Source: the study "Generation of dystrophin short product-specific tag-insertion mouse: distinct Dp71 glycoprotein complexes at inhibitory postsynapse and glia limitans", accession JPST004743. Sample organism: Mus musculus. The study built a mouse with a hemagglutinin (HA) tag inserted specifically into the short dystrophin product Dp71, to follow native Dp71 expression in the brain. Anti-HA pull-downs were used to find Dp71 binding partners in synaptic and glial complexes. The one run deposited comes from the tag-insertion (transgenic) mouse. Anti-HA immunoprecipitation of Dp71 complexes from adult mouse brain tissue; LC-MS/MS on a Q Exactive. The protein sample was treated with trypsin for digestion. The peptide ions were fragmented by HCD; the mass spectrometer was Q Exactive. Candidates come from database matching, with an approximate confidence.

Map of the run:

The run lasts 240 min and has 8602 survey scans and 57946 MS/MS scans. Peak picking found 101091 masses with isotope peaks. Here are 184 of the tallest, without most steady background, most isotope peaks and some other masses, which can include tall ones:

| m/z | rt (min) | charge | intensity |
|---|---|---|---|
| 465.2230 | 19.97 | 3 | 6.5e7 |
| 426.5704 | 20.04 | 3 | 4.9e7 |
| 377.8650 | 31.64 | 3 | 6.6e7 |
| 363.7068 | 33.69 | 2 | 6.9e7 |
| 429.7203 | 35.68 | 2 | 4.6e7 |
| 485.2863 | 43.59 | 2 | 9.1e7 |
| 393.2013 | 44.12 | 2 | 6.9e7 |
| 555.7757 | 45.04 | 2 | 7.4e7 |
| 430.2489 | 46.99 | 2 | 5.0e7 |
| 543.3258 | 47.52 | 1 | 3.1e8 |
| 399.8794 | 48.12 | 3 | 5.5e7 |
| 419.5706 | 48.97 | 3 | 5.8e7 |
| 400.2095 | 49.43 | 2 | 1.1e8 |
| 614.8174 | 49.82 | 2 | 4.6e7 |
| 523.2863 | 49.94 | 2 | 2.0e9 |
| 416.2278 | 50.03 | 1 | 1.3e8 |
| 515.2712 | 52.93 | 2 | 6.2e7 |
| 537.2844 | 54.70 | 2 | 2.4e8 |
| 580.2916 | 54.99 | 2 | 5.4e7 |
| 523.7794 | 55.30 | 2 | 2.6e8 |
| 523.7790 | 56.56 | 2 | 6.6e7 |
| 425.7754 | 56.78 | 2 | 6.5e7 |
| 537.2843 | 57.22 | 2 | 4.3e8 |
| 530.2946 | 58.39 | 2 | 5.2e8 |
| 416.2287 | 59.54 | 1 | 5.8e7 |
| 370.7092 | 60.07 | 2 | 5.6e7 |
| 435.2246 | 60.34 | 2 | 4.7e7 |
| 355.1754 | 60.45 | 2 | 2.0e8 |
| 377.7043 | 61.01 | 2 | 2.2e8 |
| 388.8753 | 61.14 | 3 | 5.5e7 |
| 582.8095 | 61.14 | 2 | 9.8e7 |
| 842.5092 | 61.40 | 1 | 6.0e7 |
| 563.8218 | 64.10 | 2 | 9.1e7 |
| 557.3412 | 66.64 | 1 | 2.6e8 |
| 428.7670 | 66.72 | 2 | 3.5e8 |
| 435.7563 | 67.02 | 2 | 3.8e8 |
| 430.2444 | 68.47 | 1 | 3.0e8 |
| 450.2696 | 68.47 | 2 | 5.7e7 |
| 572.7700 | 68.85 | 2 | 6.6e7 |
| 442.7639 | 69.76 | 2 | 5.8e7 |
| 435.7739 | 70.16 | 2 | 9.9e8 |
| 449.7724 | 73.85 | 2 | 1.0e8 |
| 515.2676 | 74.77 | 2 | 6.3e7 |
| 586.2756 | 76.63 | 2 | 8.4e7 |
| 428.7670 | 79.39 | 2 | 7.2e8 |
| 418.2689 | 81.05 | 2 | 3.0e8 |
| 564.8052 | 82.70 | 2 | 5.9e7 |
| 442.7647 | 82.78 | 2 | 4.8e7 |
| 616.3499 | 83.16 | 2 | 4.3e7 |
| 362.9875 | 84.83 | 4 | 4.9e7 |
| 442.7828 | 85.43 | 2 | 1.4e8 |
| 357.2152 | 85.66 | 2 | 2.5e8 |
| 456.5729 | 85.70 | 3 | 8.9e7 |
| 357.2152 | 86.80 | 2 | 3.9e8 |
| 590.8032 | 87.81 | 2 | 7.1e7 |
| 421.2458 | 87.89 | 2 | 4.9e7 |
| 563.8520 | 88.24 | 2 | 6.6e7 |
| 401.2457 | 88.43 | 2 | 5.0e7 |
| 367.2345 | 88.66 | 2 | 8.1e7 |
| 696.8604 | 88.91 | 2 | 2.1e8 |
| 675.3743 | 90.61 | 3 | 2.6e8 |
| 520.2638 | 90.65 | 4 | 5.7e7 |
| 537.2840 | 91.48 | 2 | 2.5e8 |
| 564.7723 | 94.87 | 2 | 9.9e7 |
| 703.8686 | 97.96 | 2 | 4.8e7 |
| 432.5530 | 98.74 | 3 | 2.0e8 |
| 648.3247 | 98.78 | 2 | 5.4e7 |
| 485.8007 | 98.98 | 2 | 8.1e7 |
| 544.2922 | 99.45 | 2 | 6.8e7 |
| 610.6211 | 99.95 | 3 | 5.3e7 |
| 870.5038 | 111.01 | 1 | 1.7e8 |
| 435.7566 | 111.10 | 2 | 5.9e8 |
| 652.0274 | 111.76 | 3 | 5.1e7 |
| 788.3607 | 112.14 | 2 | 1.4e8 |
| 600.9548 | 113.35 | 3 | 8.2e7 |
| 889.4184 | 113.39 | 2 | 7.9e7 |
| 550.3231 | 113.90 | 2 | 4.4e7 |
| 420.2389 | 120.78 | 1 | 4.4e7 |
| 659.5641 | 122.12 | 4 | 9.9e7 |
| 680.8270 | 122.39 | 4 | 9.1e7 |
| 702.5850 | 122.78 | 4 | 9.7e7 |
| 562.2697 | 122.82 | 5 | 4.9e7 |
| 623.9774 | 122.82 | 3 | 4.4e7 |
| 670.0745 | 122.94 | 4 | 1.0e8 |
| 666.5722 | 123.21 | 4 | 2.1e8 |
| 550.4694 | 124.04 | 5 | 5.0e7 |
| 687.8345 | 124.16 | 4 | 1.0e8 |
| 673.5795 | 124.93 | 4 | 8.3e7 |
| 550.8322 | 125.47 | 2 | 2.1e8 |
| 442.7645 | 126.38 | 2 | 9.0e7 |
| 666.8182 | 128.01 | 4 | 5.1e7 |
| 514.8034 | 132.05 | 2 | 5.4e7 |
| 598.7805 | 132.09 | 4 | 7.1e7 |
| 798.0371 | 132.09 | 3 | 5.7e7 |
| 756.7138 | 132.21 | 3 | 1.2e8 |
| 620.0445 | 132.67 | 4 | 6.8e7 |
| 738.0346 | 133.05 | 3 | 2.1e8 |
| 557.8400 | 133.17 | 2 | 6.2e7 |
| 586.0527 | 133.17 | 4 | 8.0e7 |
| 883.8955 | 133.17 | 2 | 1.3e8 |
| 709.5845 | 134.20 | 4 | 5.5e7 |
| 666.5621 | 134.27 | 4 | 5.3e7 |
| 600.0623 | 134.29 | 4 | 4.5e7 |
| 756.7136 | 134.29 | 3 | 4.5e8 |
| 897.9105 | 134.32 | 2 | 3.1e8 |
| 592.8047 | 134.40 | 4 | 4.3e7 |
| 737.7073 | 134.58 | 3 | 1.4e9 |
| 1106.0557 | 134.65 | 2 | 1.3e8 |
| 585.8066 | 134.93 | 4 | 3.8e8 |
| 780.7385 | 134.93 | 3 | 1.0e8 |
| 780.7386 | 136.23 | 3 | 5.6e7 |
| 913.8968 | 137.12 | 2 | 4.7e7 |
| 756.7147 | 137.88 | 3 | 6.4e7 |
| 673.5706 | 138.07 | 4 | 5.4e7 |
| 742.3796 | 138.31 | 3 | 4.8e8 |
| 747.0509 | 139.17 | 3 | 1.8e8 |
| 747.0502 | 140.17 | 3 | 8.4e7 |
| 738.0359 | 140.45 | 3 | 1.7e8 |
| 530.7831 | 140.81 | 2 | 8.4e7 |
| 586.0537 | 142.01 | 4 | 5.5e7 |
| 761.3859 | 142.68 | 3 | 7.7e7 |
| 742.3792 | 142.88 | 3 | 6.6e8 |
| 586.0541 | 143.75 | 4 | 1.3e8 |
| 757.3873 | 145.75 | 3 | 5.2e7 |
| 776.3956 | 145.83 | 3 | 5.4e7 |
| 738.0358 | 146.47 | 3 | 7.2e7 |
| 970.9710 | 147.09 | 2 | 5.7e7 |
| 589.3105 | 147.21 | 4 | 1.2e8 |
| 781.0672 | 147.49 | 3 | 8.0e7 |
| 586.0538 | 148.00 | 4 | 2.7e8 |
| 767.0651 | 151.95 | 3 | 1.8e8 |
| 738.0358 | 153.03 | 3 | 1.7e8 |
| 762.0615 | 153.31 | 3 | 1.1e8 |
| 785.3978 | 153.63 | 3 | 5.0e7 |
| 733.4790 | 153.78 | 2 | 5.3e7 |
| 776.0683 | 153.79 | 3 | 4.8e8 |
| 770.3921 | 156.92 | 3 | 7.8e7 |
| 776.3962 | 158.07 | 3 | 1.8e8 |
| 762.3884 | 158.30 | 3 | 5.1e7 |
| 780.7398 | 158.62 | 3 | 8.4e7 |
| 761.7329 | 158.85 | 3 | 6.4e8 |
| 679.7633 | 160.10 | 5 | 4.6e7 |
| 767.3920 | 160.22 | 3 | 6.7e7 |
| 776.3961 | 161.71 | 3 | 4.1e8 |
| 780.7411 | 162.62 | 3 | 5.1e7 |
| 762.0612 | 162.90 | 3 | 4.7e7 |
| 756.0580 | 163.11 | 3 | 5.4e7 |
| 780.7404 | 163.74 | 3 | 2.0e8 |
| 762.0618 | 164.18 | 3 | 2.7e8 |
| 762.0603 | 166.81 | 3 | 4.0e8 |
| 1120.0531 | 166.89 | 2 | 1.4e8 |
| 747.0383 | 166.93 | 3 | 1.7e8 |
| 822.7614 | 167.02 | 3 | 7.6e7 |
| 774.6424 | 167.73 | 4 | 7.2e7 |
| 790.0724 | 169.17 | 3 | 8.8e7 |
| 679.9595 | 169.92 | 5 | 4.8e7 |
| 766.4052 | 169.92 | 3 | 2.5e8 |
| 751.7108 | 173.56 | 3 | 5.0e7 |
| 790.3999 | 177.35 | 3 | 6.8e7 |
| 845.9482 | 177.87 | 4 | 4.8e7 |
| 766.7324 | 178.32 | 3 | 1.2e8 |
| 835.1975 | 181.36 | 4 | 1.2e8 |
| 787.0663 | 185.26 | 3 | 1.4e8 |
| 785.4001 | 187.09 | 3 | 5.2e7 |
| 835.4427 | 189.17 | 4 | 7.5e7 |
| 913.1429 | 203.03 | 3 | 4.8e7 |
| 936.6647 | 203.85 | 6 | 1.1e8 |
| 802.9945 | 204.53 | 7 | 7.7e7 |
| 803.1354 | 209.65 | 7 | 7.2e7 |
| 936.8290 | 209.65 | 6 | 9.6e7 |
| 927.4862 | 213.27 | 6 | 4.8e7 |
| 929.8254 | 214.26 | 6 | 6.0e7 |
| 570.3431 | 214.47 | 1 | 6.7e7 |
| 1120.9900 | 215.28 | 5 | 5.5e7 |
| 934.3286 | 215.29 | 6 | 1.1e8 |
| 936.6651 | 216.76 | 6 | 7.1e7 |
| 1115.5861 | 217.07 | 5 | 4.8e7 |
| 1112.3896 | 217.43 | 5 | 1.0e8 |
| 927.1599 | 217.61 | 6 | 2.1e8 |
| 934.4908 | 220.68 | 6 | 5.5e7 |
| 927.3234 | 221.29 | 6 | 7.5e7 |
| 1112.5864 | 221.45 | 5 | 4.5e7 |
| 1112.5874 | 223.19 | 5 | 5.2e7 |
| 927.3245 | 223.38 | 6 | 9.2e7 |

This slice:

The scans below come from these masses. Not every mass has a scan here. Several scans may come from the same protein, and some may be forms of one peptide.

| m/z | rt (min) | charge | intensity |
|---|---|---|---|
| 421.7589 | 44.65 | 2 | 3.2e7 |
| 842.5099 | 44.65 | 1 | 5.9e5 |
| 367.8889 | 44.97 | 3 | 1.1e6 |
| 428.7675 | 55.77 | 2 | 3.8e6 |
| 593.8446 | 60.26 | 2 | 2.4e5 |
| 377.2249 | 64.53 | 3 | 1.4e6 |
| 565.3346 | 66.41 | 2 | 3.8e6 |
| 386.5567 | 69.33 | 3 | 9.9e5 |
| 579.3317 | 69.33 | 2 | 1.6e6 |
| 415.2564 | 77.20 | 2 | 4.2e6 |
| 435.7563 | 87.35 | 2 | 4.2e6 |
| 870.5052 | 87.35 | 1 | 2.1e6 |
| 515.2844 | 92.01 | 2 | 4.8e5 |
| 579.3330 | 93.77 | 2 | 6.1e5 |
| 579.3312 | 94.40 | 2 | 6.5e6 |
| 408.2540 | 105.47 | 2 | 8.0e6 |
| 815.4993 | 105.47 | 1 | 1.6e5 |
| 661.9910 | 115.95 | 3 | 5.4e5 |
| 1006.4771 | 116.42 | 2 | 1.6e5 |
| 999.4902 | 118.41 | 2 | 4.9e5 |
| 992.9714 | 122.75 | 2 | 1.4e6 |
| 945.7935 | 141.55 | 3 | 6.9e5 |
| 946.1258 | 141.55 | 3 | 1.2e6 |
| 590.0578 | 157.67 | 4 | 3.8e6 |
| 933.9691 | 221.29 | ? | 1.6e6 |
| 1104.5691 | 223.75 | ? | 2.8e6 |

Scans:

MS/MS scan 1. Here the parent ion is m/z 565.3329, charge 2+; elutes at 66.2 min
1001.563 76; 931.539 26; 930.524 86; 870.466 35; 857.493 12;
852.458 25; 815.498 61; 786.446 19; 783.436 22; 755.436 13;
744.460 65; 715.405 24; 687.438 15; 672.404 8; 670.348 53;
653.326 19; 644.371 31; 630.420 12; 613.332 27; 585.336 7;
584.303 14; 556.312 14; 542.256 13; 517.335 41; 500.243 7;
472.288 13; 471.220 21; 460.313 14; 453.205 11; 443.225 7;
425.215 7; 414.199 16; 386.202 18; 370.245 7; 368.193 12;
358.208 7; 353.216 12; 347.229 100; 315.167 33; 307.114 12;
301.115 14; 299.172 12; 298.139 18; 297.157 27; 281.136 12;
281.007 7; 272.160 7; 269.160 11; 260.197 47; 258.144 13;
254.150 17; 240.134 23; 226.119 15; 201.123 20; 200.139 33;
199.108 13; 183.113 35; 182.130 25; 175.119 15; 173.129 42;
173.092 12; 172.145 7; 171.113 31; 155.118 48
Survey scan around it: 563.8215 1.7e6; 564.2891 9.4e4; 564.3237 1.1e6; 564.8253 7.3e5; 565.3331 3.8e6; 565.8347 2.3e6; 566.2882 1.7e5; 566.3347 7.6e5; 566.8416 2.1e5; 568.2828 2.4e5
Putative IDs:
1. KADAGGLGISIK: 99%
Marked peaks: y3 (347.229); y10 (930.524); y11 (1001.563); y8 (744.460); y9 (815.498); b8 (670.348); y2 (260.197); internal-IS-28 (173.129); y5 (517.335); b10 (870.466); b2-17 (183.113); b2 (200.139); b3 (315.167); internal-GL (171.113); b3-18 (297.157); b7 (613.332); b2-18 (182.130); b10-18 (852.458); internal-GIS-18 (240.134); b9 (783.436); internal-IS (201.123); b8-17 (653.326); b3-17 (298.139); b4 (386.202); y7 (687.438); internal-DAGG (301.115); y4 (460.313); a9 (755.436); internal-GIS (258.144); internal-AGGL (299.172); y6 (630.420); b4-18 (368.193); b5-18 (425.215); a7 (585.336); b6 (500.243); b5 (443.225); a2 (172.145); a4 (358.208)

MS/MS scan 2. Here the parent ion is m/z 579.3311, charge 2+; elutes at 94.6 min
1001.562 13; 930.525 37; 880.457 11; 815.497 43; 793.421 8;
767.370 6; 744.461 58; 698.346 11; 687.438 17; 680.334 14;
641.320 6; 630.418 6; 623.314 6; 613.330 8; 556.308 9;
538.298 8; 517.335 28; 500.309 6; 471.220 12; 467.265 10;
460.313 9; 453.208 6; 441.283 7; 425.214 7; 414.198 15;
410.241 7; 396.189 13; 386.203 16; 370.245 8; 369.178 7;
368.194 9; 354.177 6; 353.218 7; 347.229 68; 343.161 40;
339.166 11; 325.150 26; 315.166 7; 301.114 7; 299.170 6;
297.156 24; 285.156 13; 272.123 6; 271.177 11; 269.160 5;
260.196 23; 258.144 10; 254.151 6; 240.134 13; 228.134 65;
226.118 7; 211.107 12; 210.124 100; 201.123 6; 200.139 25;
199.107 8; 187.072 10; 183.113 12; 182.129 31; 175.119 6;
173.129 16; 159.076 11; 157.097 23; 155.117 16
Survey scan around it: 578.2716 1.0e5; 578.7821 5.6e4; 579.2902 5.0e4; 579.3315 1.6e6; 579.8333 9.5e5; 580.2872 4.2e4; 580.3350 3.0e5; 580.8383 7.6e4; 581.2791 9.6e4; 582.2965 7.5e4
Compared with scan 1, this peptide measures about 28.00 Da heavier. The peaks in common include that scan's y4, y5, y6, y7, y8, y9, y10 and y11. Moved by the same mass: that scan's b2 to 228.134, b3 to 343.161, b4 to 414.198, b5 to 471.220, b7 to 641.320.
Putative IDs:
1. [Formyl]-KADAGGLGISIK: 90%
Marked peaks: b2-18 (210.124); y3 (347.229); b2 (228.134); y8 (744.461); y9 (815.497); b3 (343.161); y10 (930.525); y5 (517.335); b3-18 (325.150); a2 (200.139); y2 (260.196); b1 (157.097); y7 (687.438); internal-IS-28 (173.129); a4 (386.203); b4 (414.198); b8-18 (680.334); b4-18 (396.189); internal-GIS-18 (240.134); internal-GGLG (285.156); y11 (1001.562); b5 (471.220); internal-IS-18 (183.113); b2-17 (211.107); internal-AD-28 (159.076); b10-18 (880.457); b8 (698.346); internal-AD (187.072); internal-GIS (258.144); y4 (460.313); b9-18 (793.421); a7 (613.330); a3 (315.166); internal-DAGG (301.114); y6 (630.418); b7 (641.320); y5-17 (500.309); internal-IS (201.123); b5-18 (453.208); b7-18 (623.314); internal-AGGL (299.170)

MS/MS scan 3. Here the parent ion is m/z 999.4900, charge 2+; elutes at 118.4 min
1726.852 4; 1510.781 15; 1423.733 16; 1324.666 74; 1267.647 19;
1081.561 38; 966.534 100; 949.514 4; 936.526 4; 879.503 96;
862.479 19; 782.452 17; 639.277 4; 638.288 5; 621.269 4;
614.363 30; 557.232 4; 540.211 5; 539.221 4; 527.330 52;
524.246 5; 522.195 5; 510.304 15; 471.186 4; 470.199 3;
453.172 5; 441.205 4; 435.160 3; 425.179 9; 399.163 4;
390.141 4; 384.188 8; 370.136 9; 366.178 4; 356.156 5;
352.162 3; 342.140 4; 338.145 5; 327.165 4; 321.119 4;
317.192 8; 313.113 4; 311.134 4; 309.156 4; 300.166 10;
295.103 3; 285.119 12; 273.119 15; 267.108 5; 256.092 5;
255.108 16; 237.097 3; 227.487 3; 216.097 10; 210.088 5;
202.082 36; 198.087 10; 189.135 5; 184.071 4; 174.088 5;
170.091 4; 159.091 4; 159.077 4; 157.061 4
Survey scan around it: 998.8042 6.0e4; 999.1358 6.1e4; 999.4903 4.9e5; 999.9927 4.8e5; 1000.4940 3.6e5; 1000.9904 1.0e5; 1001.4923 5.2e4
Putative IDs:
1. NSAGGTSVGWDSPPASPLQR[Methyl]: 90%
Marked peaks: y9 (966.534); y8 (879.503); y12 (1324.666); y4 (527.330); y10 (1081.561); b2 (202.082); y5 (614.363); y8-17 (862.479); y11 (1267.647); y7 (782.452); y13 (1423.733); b3-18 (255.108); b3 (273.119); y4-17 (510.304); internal-SAG (216.097); y2-17 (300.166); internal-SAG-18 (198.087); b5-17 (370.136); y2 (317.192); y1 (189.135); a2 (174.088); b3-17 (256.092); y9-17 (949.514); b4-17 (313.113); b2-18 (184.071); b7-18 (557.232); internal-SA (159.077); b6-17 (471.186); imm. W (159.091); b6-18 (470.199)

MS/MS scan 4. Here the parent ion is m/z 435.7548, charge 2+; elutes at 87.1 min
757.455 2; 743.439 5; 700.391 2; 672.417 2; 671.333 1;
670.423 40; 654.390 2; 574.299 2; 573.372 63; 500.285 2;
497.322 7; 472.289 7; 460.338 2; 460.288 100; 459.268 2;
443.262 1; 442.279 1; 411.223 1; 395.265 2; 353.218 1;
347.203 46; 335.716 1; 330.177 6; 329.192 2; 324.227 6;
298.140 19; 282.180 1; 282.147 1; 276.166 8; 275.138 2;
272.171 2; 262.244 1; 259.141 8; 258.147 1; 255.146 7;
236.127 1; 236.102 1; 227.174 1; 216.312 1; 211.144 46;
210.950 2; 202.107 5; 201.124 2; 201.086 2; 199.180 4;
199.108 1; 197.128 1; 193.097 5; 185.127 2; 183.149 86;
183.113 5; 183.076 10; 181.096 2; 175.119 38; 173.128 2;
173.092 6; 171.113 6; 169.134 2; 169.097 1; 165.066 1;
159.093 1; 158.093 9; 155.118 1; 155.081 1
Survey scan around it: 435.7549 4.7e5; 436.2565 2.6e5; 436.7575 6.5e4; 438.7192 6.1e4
Putative IDs:
1. [Formyl]-TAPLIATR: 90%
Marked peaks: y4 (460.288); internal-PL-28 (183.149); y5 (573.372); y3 (347.203); internal-PL (211.144); y6 (670.423); y1 (175.119); b3 (298.140); b2-18 (183.076); y1-17 (158.093); y2-17 (259.141); y2 (276.166); a2 (173.092); internal-PLI (324.227); y3-17 (330.177); internal-LI-28 (199.180); b2 (201.086); internal-APLI (395.265); y3-18 (329.192); internal-IA (185.127); y4-17 (443.262); y6^2+ (335.716); b4 (411.223); y4-18 (442.279); internal-APL (282.180); internal-LI (227.174); internal-AP (169.097)

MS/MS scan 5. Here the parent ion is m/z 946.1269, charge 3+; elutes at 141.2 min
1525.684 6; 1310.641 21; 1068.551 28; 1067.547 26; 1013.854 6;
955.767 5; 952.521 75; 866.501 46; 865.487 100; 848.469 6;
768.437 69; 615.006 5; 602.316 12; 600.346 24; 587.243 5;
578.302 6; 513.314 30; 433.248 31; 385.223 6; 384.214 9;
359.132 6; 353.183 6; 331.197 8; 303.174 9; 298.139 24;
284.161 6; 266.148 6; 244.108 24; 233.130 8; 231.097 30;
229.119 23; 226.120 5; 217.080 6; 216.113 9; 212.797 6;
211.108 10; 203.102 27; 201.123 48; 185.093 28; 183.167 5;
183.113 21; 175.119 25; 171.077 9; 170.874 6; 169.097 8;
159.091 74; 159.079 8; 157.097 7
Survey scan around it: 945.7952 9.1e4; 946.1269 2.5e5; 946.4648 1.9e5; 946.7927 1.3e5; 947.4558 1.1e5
Putative IDs:
1. EVSPYFKN[Deamidated]SAGGTSVGWDSPPASPLQR as its M+1 isotope: 75%
2. EVSPYFKNSAGGTSVGWDSPPASPLQR as its M+2 isotope: 15%
The 1 Da shift has two readings: isotope or deamidation.
Marked peaks under the best match: y8 (865.487); y9 (952.521); imm. W (159.091); y7 (768.437); a2 (201.123); y8^2+ (433.248); y4 (513.314); internal-SP (185.093); y10 isotope (1068.551); y10 (1067.547); y1 (175.119); b3-18 (298.139); y5 (600.346); internal-GW (244.108); b2 (229.119); y12 (1310.641); b2-18 (211.108); internal-GW-28 (216.113); y2 (303.174); internal-PA (169.097); internal-VG (157.097); internal-VSP (284.161); internal-GWD (359.132); internal-SPPA (353.183); internal-PPA (266.148); y8-17 (848.469)

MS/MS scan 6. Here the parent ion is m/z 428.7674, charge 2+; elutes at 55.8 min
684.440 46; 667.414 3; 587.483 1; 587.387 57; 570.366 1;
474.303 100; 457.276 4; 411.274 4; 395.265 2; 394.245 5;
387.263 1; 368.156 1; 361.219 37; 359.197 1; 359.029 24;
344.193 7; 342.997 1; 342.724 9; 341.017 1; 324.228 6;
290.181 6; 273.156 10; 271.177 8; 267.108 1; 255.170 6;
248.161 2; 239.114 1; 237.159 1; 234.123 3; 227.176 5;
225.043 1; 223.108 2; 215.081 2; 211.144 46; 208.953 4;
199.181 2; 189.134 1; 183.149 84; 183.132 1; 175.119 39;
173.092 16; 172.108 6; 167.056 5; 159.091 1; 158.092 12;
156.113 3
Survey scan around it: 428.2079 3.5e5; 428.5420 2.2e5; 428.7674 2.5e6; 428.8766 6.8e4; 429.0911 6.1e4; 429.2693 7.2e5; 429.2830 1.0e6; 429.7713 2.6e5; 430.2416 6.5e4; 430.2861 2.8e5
Putative IDs:
1. TAPLIATR[Methyl]: 90%
Marked peaks: y4 (474.303); internal-PL-28 (183.149); y5 (587.387); internal-PL (211.144); y6 (684.440); y3 (361.219); b2 (173.092); y2-17 (273.156); y6^2+ (342.724); y3-17 (344.193); internal-PLI (324.228); y1-17 (172.108); y2 (290.181); internal-LI (227.176); y4-17 (457.276); y6-17 (667.414); internal-LI-28 (199.181); internal-APLI (395.265); y1 (189.134); y5-17 (570.366)

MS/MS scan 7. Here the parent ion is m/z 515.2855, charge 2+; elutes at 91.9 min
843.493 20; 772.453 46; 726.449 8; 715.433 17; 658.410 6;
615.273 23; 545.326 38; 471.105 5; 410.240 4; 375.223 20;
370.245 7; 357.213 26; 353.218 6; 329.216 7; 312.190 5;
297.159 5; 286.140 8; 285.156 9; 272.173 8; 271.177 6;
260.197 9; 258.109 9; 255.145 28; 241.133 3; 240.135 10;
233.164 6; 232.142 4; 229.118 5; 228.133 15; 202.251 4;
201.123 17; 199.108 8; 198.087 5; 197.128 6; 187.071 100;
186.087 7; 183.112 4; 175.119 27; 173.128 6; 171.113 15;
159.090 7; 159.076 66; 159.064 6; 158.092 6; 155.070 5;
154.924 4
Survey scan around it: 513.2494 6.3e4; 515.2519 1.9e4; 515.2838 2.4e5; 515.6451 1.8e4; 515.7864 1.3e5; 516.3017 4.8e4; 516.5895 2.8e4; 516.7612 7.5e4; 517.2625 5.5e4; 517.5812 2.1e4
Putative IDs:
1. ADAGGLGIS[Formyl]IK: 90%
Marked peaks: b2 (187.071); a2 (159.076); y8 (772.453); y5 (545.326); y3-18 (357.213); y9 (843.493); y3 (375.223); internal-IS[Formyl]-28 (201.123); y7 (715.433); internal-GGL (228.133); internal-GL (171.113); y2 (260.197); internal-GGLG (285.156); b3 (258.109); internal-GIS[Formyl] (286.140); internal-AGG (186.087); y6 (658.410); internal-IS[Formyl] (229.118)

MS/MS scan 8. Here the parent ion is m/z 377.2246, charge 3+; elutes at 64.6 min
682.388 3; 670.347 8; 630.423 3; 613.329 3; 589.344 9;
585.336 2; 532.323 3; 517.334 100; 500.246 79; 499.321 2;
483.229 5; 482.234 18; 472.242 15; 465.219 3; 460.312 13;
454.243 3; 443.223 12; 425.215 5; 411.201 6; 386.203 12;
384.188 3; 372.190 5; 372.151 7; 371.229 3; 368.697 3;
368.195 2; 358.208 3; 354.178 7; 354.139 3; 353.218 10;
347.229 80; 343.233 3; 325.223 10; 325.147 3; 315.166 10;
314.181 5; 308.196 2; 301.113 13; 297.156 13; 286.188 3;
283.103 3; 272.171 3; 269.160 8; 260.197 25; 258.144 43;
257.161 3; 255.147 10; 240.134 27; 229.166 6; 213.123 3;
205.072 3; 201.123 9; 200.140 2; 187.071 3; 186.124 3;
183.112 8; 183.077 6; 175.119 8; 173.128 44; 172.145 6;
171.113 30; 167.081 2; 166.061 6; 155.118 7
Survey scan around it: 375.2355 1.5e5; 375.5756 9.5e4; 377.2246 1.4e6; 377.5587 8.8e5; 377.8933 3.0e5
Same neutral mass as scan 1, in a different charge state, but 2 min earlier. The peaks in common include scan 1's b6, b7, b8, y2, y3, y4, y5 and y6.
Putative IDs:
1. KADAGGLGISIK: 99%
Marked peaks: y5 (517.334); y3 (347.229); b6 (500.246); internal-IS-28 (173.128); internal-GIS (258.144); internal-GL (171.113); internal-GIS-18 (240.134); y2 (260.197); b6-18 (482.234); y4 (460.312); internal-DAGG (301.113); b3-18 (297.156); b5 (443.223); b4 (386.203); b3 (315.166); internal-IS (201.123); b2-17 (183.112); b8 (670.347); a2 (172.145); b5-18 (425.215); internal-LGIS (371.229); internal-AD (187.071); a4 (358.208); b7 (613.329); y6 (630.423); b2 (200.140); y5-18 (499.321); b4-18 (368.195); a7 (585.336)

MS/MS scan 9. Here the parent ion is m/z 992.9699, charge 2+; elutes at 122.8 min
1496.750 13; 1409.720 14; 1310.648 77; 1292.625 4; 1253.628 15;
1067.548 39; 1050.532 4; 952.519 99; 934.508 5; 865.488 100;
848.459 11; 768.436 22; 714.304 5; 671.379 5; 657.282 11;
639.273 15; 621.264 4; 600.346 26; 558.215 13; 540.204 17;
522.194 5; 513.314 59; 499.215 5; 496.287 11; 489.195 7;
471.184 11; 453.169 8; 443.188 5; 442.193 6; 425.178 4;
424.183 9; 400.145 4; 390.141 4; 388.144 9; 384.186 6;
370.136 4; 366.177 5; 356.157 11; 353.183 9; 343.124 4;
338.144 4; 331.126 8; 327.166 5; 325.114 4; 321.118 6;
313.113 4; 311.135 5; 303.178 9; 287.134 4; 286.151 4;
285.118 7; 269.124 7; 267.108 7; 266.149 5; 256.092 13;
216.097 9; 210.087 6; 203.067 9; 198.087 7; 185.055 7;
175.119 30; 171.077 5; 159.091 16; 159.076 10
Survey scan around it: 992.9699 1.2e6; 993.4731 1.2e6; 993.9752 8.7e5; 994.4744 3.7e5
Putative IDs:
1. N[Deamidated]SAGGTSVGWDSPPASPLQR: 99%
Marked peaks: y8 (865.488); y9 (952.519); y12 (1310.648); y4 (513.314); y10 (1067.548); y1 (175.119); y5 (600.346); y7 (768.436); imm. W (159.091); y11 (1253.628); y13 (1409.720); b7-18 (558.215); b3-18 (256.092); y14 (1496.750); y8-17 (848.459); b6-18 (471.184); y4-17 (496.287); b8-18 (657.282); internal-SA (159.076); internal-SPPA (353.183); b5 (388.144); b2 (203.067); internal-SAG (216.097); y2 (303.178); b4 (331.126); b2-18 (185.055); b6 (489.195); internal-SAG-18 (198.087); b9-18 (714.304); y6 (671.379); y9-18 (934.508); internal-PPA (266.149); internal-AGGT (287.134); y2-17 (286.151); b4-18 (313.113); b5-18 (370.136)

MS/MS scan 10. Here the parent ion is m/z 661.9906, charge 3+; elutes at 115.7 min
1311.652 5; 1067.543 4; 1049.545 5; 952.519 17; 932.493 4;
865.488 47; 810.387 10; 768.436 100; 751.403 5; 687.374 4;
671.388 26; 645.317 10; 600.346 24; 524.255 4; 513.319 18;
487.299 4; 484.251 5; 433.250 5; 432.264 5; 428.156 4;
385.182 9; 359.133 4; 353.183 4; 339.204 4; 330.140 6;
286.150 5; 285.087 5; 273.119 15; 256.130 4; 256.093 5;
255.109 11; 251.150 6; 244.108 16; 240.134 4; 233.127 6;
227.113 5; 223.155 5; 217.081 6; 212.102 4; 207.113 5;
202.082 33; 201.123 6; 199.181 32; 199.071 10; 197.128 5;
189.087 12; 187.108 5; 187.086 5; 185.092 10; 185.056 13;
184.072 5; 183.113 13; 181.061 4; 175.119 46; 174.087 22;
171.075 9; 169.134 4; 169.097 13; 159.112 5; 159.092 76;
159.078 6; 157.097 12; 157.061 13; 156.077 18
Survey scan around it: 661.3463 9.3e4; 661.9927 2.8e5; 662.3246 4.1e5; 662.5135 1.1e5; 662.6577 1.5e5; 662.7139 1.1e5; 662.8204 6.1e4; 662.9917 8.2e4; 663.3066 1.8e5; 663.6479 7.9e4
Relative to scan 9, the neutral mass is about 0.98 Da lighter. The peaks in common include that scan's y1, y4, y5, y6, y7, y8, y9 and y10.
Putative IDs:
1. NSAGGTSVGWDSPPASPLQR: 99%
Marked peaks: y7 (768.436); imm. W (159.092); y8 (865.488); y1 (175.119); b2 (202.082); y6 (671.388); y5 (600.346); a2 (174.087); y4 (513.319); y9 (952.519); internal-GW (244.108); b3 (273.119); b2-17 (185.056); internal-PA (169.097); internal-TS (189.087); internal-VG (157.097); b3-18 (255.109); internal-SP (185.092); internal-TS-18 (171.075); internal-SA (159.078); b4 (330.140); y7-17 (751.403); internal-SV (187.108); b3-17 (256.093); y8^2+ (433.250); b2-18 (184.072); internal-SV-28 (159.112); y10-18 (1049.545); y2-17 (286.150); internal-PAS (256.130); y10 (1067.543); internal-PLQ (339.204); internal-GWD (359.133); internal-SPPA (353.183)

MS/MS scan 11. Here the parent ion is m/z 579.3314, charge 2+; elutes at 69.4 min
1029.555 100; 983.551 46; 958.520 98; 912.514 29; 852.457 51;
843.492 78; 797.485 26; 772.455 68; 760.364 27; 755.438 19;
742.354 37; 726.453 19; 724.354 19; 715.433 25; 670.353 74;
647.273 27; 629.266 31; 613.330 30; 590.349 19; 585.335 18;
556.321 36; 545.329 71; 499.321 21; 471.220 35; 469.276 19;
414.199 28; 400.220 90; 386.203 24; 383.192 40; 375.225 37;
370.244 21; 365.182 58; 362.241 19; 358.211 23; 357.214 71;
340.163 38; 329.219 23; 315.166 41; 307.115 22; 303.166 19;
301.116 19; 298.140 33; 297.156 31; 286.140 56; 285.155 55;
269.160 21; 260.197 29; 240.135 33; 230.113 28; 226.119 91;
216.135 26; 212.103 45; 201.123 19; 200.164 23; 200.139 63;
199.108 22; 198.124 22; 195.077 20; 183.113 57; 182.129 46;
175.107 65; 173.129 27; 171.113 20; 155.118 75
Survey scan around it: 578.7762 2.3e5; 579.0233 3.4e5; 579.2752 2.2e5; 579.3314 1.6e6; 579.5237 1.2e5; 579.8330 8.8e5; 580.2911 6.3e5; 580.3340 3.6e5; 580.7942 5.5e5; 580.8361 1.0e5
Compared with scan 8, this peptide measures about 28.00 Da heavier. Recurring here: scan 8's b2, b3, b4, b7, b8 and y2. Shifted by that mass: that scan's y3 to 375.225, y5 to 545.329.
Putative IDs:
1. KADAGGLGIS[Formyl]IK: 90%
Marked peaks: y11 (1029.555); y10 (958.520); y9 (843.492); b8 (670.353); y5 (545.329); y3-18 (357.214); y8 (772.455); b2 (200.139); b2-17 (183.113); internal-GIS[Formyl] (286.140); internal-GGLG (285.155); b2-18 (182.129); b3 (315.166); y3 (375.225); b3-17 (298.140); b3-18 (297.156); b7 (613.330); y2 (260.197); y7 (715.433); b4 (386.203); a4 (358.211); internal-DAGG (301.116); a7 (585.335)

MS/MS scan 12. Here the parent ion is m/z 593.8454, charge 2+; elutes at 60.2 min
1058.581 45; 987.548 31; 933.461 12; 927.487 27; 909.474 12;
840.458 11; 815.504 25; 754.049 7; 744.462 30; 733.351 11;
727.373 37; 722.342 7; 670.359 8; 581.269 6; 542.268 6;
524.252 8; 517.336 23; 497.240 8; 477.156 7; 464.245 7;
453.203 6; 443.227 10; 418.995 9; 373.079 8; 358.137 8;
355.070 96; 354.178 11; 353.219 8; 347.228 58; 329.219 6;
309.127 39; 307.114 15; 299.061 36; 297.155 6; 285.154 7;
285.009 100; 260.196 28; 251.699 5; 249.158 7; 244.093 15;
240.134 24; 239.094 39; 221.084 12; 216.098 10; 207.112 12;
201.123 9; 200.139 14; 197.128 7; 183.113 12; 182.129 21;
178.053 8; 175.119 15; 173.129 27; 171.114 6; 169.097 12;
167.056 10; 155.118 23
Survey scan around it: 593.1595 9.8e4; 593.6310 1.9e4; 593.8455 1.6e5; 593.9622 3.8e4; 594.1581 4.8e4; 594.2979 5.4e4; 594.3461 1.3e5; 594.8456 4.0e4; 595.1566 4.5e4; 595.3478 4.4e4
Against scan 8, the neutral mass is about 57.02 Da heavier. The peaks in common include scan 8's b2, y2, y3 and y5. Moved by the same mass: scan 8's b4 to 443.227, b7 to 670.359, b8 to 727.373.
Putative IDs:
1. KAD[Carbamidomethyl]AGGLGISIK: 90%
Marked peaks: y3 (347.228); y11 (1058.581); b8 (727.373); y10 (987.548); y8 (744.462); y2 (260.196); b10 (927.487); y9 (815.504); y5 (517.336); b2-18 (182.129); b2 (200.139); b2-17 (183.113); b10-18 (909.474); b3-18 (354.178); b9 (840.458); b4 (443.227); internal-D[Carbamidomethyl]AGG (358.137); b7 (670.359); internal-GGLG (285.154); b10^2+ (464.245); y3-18 (329.219)

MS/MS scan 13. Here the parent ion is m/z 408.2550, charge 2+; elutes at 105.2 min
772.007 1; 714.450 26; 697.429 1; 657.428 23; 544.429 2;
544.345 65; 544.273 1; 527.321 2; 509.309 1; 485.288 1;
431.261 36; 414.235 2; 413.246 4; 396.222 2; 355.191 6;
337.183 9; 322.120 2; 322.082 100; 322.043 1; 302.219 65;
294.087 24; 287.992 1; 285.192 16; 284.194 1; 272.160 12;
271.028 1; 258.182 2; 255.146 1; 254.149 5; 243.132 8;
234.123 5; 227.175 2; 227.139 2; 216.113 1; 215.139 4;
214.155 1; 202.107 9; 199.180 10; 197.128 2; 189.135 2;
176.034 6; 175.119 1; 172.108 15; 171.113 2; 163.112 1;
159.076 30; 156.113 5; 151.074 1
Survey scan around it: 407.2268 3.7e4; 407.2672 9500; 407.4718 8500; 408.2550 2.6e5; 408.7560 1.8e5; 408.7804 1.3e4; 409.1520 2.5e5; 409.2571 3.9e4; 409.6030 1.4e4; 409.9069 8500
Putative IDs:
1. TGLLELR[Methyl]: 90%
Marked peaks: y4 (544.345); y2 (302.219); y3 (431.261); b2 (159.076); y6 (714.450); y5 (657.428); y2-17 (285.192); y1-17 (172.108); b3 (272.160); internal-LL-28 (199.180); internal-LE (243.132); b3-18 (254.149); y3-18 (413.246); internal-LE-28 (215.139); internal-LL (227.175); y1 (189.135); y3-17 (414.235); y4-17 (527.321); internal-GL (171.113); y6-17 (697.429)

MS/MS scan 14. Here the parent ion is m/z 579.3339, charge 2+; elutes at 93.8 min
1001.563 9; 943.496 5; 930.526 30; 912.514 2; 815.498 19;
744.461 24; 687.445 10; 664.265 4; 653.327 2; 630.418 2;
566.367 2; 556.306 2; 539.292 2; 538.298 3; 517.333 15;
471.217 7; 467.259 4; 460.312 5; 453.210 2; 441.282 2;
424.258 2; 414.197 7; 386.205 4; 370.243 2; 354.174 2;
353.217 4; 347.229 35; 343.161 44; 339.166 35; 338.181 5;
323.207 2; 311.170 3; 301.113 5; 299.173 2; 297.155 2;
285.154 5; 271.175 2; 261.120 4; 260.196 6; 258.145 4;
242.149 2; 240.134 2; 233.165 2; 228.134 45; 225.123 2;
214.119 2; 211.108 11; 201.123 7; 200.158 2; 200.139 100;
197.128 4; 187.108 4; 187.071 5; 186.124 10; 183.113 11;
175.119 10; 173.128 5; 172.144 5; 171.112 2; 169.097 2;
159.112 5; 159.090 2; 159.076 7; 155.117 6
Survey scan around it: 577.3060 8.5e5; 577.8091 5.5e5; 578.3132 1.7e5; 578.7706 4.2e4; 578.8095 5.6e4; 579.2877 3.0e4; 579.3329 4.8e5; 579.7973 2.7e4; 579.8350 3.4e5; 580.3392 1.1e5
Putative IDs:
1. [Formyl]-KADAGGLGISIK: 45%
2. K[Formyl]ADAGGLGISIK: 40%
Localization is not certain.
Marked peaks under the best match: a2 (200.139); b2 (228.134); b3 (343.161); y3 (347.229); y10 (930.526); y8 (744.461); y9 (815.498); y5 (517.333); b2-17 (211.108); internal-IS-18 (183.113); y7 (687.445); y11 (1001.563); internal-AD-28 (159.076); b4 (414.197); b5 (471.217); internal-IS (201.123); y2 (260.196); internal-IS-28 (173.128); internal-GGLG (285.154); internal-DAGG (301.113); y4 (460.312); internal-AD (187.071); a4 (386.205); internal-GIS (258.145); internal-GL (171.112); y6 (630.418); b5-18 (453.210); internal-GIS-18 (240.134); internal-AGGL (299.173); y10-18 (912.514)

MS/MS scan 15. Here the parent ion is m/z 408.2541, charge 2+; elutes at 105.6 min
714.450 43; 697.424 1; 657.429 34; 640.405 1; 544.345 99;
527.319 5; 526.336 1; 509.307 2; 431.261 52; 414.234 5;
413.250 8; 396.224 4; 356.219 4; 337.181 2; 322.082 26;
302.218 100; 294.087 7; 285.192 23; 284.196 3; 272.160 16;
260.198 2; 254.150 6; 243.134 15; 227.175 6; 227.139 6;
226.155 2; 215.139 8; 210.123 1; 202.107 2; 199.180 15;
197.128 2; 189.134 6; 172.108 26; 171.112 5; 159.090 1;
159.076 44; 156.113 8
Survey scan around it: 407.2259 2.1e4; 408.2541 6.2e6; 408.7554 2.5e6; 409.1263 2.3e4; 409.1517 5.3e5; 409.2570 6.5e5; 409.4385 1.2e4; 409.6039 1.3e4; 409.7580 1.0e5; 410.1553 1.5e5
The same precursor as scan 13 and at about the same time. The peaks in common include scan 13's b2, b3, y1, y2, y3, y4, y5 and y6.
Putative IDs:
1. TGLLELR[Methyl]: 90%
Marked peaks: y2 (302.218); y4 (544.345); y3 (431.261); b2 (159.076); y6 (714.450); y5 (657.429); y1-17 (172.108); y2-17 (285.192); b3 (272.160); internal-LE (243.134); internal-LL-28 (199.180); y3-18 (413.250); internal-LE-28 (215.139); y1 (189.134); b3-18 (254.150); internal-LL (227.175); y4-17 (527.319); y3-17 (414.234); internal-GL (171.112); internal-LLE (356.219); internal-GLL (284.196); y4-18 (526.336); y6-17 (697.424); y5-17 (640.405)

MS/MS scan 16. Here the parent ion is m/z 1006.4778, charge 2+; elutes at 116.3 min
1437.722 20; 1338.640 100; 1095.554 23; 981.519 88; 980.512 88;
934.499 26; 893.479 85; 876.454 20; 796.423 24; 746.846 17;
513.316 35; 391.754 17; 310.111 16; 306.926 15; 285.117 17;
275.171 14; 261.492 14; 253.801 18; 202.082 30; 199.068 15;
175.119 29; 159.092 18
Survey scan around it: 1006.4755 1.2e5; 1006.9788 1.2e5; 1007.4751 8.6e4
Putative IDs:
1. NSAGGTSVGWDSPPAS[Formyl]PLQR: 40%
Marked peaks: y12 (1338.640); y9 isotope (981.519); y9 (980.512); y8 (893.479); y4 (513.316); b2 (202.082); y1 (175.119); y7 (796.423); y10 (1095.554); y8-17 (876.454); y13 (1437.722); imm. W (159.092)

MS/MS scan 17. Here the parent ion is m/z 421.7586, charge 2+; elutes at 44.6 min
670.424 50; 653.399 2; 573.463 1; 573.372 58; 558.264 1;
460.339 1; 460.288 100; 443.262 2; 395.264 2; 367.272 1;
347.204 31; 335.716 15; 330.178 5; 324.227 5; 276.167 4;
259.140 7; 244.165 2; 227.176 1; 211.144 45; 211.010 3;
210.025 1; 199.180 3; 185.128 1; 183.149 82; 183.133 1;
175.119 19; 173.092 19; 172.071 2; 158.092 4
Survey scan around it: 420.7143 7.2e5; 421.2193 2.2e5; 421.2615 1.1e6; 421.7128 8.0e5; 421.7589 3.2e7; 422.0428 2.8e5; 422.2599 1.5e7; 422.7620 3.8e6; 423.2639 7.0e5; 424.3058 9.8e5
Against scan 6, the neutral mass is about 14.02 Da lighter. Recurring here: scan 6's b2. Shifted by that mass: that scan's y1 to 175.119, y2 to 276.167, y3 to 347.204, y4 to 460.288, y5 to 573.372.
Putative IDs:
1. TAPLIATR: 99%
Marked peaks: y4 (460.288); internal-PL-28 (183.149); y5 (573.372); y6 (670.424); internal-PL (211.144); y3 (347.204); y1 (175.119); b2 (173.092); y6^2+ (335.716); y2-17 (259.140); internal-PLI (324.227); y3-17 (330.178); y1-17 (158.092); y2 (276.167); internal-LI-28 (199.180); internal-APLI (395.264); y4-17 (443.262); y6-17 (653.399); internal-IA (185.128); internal-LI (227.176)

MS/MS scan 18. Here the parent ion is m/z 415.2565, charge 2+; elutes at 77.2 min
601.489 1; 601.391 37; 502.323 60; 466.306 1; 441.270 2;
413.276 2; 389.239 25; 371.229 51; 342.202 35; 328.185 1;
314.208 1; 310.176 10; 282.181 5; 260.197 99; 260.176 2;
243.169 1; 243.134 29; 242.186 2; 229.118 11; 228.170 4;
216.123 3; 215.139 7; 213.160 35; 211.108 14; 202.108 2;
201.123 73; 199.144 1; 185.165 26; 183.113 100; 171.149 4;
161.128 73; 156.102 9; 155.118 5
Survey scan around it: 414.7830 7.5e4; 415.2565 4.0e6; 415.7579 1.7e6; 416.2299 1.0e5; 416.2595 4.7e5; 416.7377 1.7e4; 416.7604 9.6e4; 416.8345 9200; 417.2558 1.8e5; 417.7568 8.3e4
Putative IDs: unidentified

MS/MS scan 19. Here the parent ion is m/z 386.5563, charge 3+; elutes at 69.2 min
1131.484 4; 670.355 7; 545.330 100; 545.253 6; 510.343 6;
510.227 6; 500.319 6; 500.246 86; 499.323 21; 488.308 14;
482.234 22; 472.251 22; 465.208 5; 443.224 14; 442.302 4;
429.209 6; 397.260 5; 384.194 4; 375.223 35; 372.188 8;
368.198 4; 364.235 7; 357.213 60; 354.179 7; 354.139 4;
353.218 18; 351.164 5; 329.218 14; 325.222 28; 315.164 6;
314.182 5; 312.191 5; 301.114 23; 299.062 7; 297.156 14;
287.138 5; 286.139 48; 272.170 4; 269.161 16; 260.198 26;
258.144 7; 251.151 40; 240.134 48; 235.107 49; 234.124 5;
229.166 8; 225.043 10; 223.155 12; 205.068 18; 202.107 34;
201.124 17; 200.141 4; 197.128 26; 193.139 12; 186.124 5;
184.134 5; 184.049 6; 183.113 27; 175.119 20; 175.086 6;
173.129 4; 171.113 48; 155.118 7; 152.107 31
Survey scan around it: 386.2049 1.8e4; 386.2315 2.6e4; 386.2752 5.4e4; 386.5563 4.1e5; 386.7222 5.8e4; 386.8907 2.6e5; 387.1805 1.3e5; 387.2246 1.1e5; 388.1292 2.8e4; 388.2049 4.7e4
The same neutral mass as scan 11, at another charge and at about the same time. Shared peaks include scan 11's b2, b3, b8, y2, y3 and y5.
Putative IDs:
1. KADAGGLGIS[Formyl]IK: 90%
Marked peaks: y5 (545.330); b6 (500.246); y3-18 (357.213); internal-GIS[Formyl] (286.139); y3 (375.223); b2-17 (183.113); y2 (260.198); internal-DAGG (301.114); b6-18 (482.234); a6 (472.251); b5 (443.224); b3-18 (297.156); y4 (488.308); b8 (670.355); b3 (315.164); b4-18 (368.198); b2 (200.141)

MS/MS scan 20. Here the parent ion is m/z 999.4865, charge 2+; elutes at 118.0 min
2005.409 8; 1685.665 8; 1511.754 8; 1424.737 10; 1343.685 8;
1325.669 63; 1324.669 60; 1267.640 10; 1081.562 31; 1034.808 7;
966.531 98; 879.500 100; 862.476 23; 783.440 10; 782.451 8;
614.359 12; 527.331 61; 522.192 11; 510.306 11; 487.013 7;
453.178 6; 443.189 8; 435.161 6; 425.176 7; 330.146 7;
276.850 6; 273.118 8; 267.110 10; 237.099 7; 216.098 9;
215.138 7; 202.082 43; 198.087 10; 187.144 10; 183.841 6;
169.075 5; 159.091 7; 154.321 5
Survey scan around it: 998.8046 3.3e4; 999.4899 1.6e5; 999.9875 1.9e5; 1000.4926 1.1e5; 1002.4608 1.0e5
Same precursor as scan 3 and at about the same time. The peaks in common include scan 3's y4, y5, y7, y8, y9, y10, y11 and y12.
Putative IDs:
1. NSAGGTSVGWDSPPASPLQR[Methyl]: 85%
Marked peaks: y8 (879.500); y9 (966.531); y12 isotope (1325.669); y4 (527.331); y12 (1324.669); b2 (202.082); y10 (1081.562); y8-17 (862.476); y5 (614.359); y4-17 (510.306); y11 (1267.640); internal-SAG-18 (198.087); internal-SAG (216.098); y7 (782.451); b3 (273.118); b4 (330.146); imm. W (159.091)

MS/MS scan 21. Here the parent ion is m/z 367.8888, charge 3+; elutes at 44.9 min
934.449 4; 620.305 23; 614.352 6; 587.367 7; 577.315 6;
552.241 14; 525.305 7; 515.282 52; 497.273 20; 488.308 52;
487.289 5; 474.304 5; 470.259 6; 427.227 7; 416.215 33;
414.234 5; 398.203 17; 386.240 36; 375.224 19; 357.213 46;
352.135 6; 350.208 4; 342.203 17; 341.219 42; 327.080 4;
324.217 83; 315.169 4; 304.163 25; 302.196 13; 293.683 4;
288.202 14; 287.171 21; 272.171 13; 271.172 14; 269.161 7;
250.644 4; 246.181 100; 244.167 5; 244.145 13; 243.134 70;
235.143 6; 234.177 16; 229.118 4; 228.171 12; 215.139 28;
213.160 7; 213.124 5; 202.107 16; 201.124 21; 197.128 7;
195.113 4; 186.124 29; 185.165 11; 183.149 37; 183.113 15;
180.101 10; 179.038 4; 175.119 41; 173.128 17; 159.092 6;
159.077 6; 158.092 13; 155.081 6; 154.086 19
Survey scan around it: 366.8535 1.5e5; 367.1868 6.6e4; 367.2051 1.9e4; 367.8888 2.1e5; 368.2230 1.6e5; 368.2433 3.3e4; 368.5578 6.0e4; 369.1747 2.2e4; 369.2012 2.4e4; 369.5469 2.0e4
Putative IDs:
1. TGKEVVLEVK: 99%
Marked peaks: y2 (246.181); b5 (515.282); y4 (488.308); y3-18 (357.213); b4 (416.215); b3 (287.171); b5-18 (497.273); y3 (375.224); b4-18 (398.203); internal-VLE (342.203); y2-18 (228.171); b3-18 (269.161); b2 (159.077); b6 (614.352); internal-GKEV (414.234); a5 (487.289)

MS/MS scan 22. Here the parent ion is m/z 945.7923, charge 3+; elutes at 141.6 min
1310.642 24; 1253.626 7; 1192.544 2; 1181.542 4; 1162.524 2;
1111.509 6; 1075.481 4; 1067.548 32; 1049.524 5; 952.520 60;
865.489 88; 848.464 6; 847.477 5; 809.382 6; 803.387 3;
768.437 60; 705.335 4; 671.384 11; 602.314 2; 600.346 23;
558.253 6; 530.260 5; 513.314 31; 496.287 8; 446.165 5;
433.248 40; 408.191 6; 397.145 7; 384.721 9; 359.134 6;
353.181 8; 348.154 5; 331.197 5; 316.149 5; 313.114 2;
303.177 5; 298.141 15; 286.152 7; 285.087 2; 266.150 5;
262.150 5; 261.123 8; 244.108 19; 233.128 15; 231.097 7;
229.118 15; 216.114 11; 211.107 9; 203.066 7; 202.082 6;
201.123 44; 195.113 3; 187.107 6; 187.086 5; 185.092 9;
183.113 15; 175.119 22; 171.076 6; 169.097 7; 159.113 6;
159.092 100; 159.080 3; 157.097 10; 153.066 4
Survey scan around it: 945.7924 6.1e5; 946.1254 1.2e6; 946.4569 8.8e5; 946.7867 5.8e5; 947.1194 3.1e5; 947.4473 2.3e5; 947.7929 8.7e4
Compared with scan 9, the neutral mass is about 850.43 Da heavier. Shared peaks include that scan's y5, y6, y7, y8, y9, y10, y11 and y12. Shifted by that mass: that scan's b4 to 1181.542 (b11 here).
Putative IDs:
1. EVSPYFKN[Deamidated]SAGGTSVGWDSPPASPLQR: 85%
Marked peaks: imm. W (159.092); y8 (865.489); y9 (952.520); y7 (768.437); a2 (201.123); y8^2+ (433.248); y10 (1067.548); y4 (513.314); y12 (1310.642); y5 (600.346); y1 (175.119); internal-GW (244.108); b3-18 (298.141); b2 (229.118); internal-PY-28 (233.128); y6 (671.384); internal-GW-28 (216.114); internal-VG (157.097); b2-18 (211.107); internal-SP (185.092); y7^2+ (384.721); internal-PY (261.123); internal-SPPA (353.181); y4-17 (496.287); y2-17 (286.152); internal-PA (169.097); internal-N[Deamidated]S (203.066); y11 (1253.626); internal-VS (187.107); b5-18 (558.253); internal-VS-28 (159.113); internal-GWD (359.134); internal-PYF (408.191); y8-17 (848.464); y2 (303.177); b3 (316.149); internal-GWDS (446.165); internal-PPA (266.150); internal-SPY (348.154); y8-18 (847.477); b11 (1181.542); internal-PP (195.113)

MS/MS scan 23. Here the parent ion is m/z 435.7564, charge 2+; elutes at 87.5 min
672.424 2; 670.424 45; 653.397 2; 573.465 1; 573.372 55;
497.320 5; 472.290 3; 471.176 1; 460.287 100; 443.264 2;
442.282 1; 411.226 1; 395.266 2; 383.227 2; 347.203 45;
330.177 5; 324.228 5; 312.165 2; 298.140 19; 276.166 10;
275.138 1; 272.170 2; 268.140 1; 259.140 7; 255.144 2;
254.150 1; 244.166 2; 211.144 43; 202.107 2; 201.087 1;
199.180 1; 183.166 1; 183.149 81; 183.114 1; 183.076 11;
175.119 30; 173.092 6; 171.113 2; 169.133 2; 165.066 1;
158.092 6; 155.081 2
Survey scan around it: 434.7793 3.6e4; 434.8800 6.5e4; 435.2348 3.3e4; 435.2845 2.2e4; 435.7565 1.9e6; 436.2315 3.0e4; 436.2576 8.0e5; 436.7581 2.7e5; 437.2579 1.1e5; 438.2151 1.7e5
The same precursor as scan 4 and at about the same time. Shared peaks include that scan's b3, b4, y1, y2, y3, y4, y5 and y6.
Putative IDs:
1. [Formyl]-TAPLIATR: 85%
Marked peaks: y4 (460.287); internal-PL-28 (183.149); y5 (573.372); y3 (347.203); y6 (670.424); internal-PL (211.144); y1 (175.119); b3 (298.140); b2-18 (183.076); y2 (276.166); y2-17 (259.140); y1-17 (158.092); a2 (173.092); internal-PLI (324.228); y3-17 (330.177); y4-17 (443.264); y6-17 (653.397); a4 (383.227); internal-APLI (395.266); b2 (201.087); b4 (411.226); y4-18 (442.282)

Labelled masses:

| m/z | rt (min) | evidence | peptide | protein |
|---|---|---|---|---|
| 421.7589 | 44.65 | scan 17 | TAPLIATR | a variant or close relative of Snta1 |
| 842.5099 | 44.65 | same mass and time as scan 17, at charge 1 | TAPLIATR | a variant or close relative of Snta1 |
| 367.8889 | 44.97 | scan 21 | TGKEVVLEVK | Snta1 |
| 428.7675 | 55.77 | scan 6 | TAPLIATR[Methyl] | a variant or close relative of Snta1 |
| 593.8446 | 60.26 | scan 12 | KAD[Carbamidomethyl]AGGLGISIK | Snta1 |
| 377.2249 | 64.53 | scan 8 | KADAGGLGISIK | Snta1 |
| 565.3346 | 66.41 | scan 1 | KADAGGLGISIK | Snta1 |
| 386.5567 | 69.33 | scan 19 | KADAGGLGIS[Formyl]IK | Snta1 |
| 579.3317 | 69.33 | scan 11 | KADAGGLGIS[Formyl]IK | Snta1 |
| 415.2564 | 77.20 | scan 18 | unknown | - |
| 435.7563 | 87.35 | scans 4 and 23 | [Formyl]-TAPLIATR | a variant or close relative of Snta1 |
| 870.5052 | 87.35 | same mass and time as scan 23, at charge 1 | [Formyl]-TAPLIATR | a variant or close relative of Snta1 |
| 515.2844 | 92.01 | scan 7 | ADAGGLGIS[Formyl]IK | Snta1 |
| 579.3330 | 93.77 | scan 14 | [Formyl]-KADAGGLGISIK (site uncertain) | Snta1 |
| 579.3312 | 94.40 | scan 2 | [Formyl]-KADAGGLGISIK | Snta1 |
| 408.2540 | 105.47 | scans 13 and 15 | TGLLELR[Methyl] | Snta1 |
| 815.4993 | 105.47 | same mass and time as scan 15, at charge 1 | TGLLELR[Methyl] | Snta1 |
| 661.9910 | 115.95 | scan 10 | NSAGGTSVGWDSPPASPLQR | Snta1 |
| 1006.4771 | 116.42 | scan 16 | NSAGGTSVGWDSPPAS[Formyl]PLQR (only a guess) | Snta1, if the peptide is right |
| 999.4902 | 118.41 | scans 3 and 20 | NSAGGTSVGWDSPPASPLQR[Methyl] | Snta1 |
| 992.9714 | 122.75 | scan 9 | N[Deamidated]SAGGTSVGWDSPPASPLQR | Snta1 |
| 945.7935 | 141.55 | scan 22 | EVSPYFKN[Deamidated]SAGGTSVGWDSPPASPLQR | Snta1 |
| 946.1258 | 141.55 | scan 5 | EVSPYFKN[Deamidated]SAGGTSVGWDSPPASPLQR as its M+1 isotope (uncertain) | Snta1 |
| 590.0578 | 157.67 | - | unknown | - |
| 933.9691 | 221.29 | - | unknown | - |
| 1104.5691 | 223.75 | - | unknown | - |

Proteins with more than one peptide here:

- Scans 1, 2, 3, 4, 5, 6, 7, 8, 9, 10, 11, 12, 13, 14, 15, 17, 19, 20, 21, 22 and 23: 7 peptides of Alpha-1-syntrophin (Snta1, Q61234) or of its close relatives. Scan 16 may belong here too.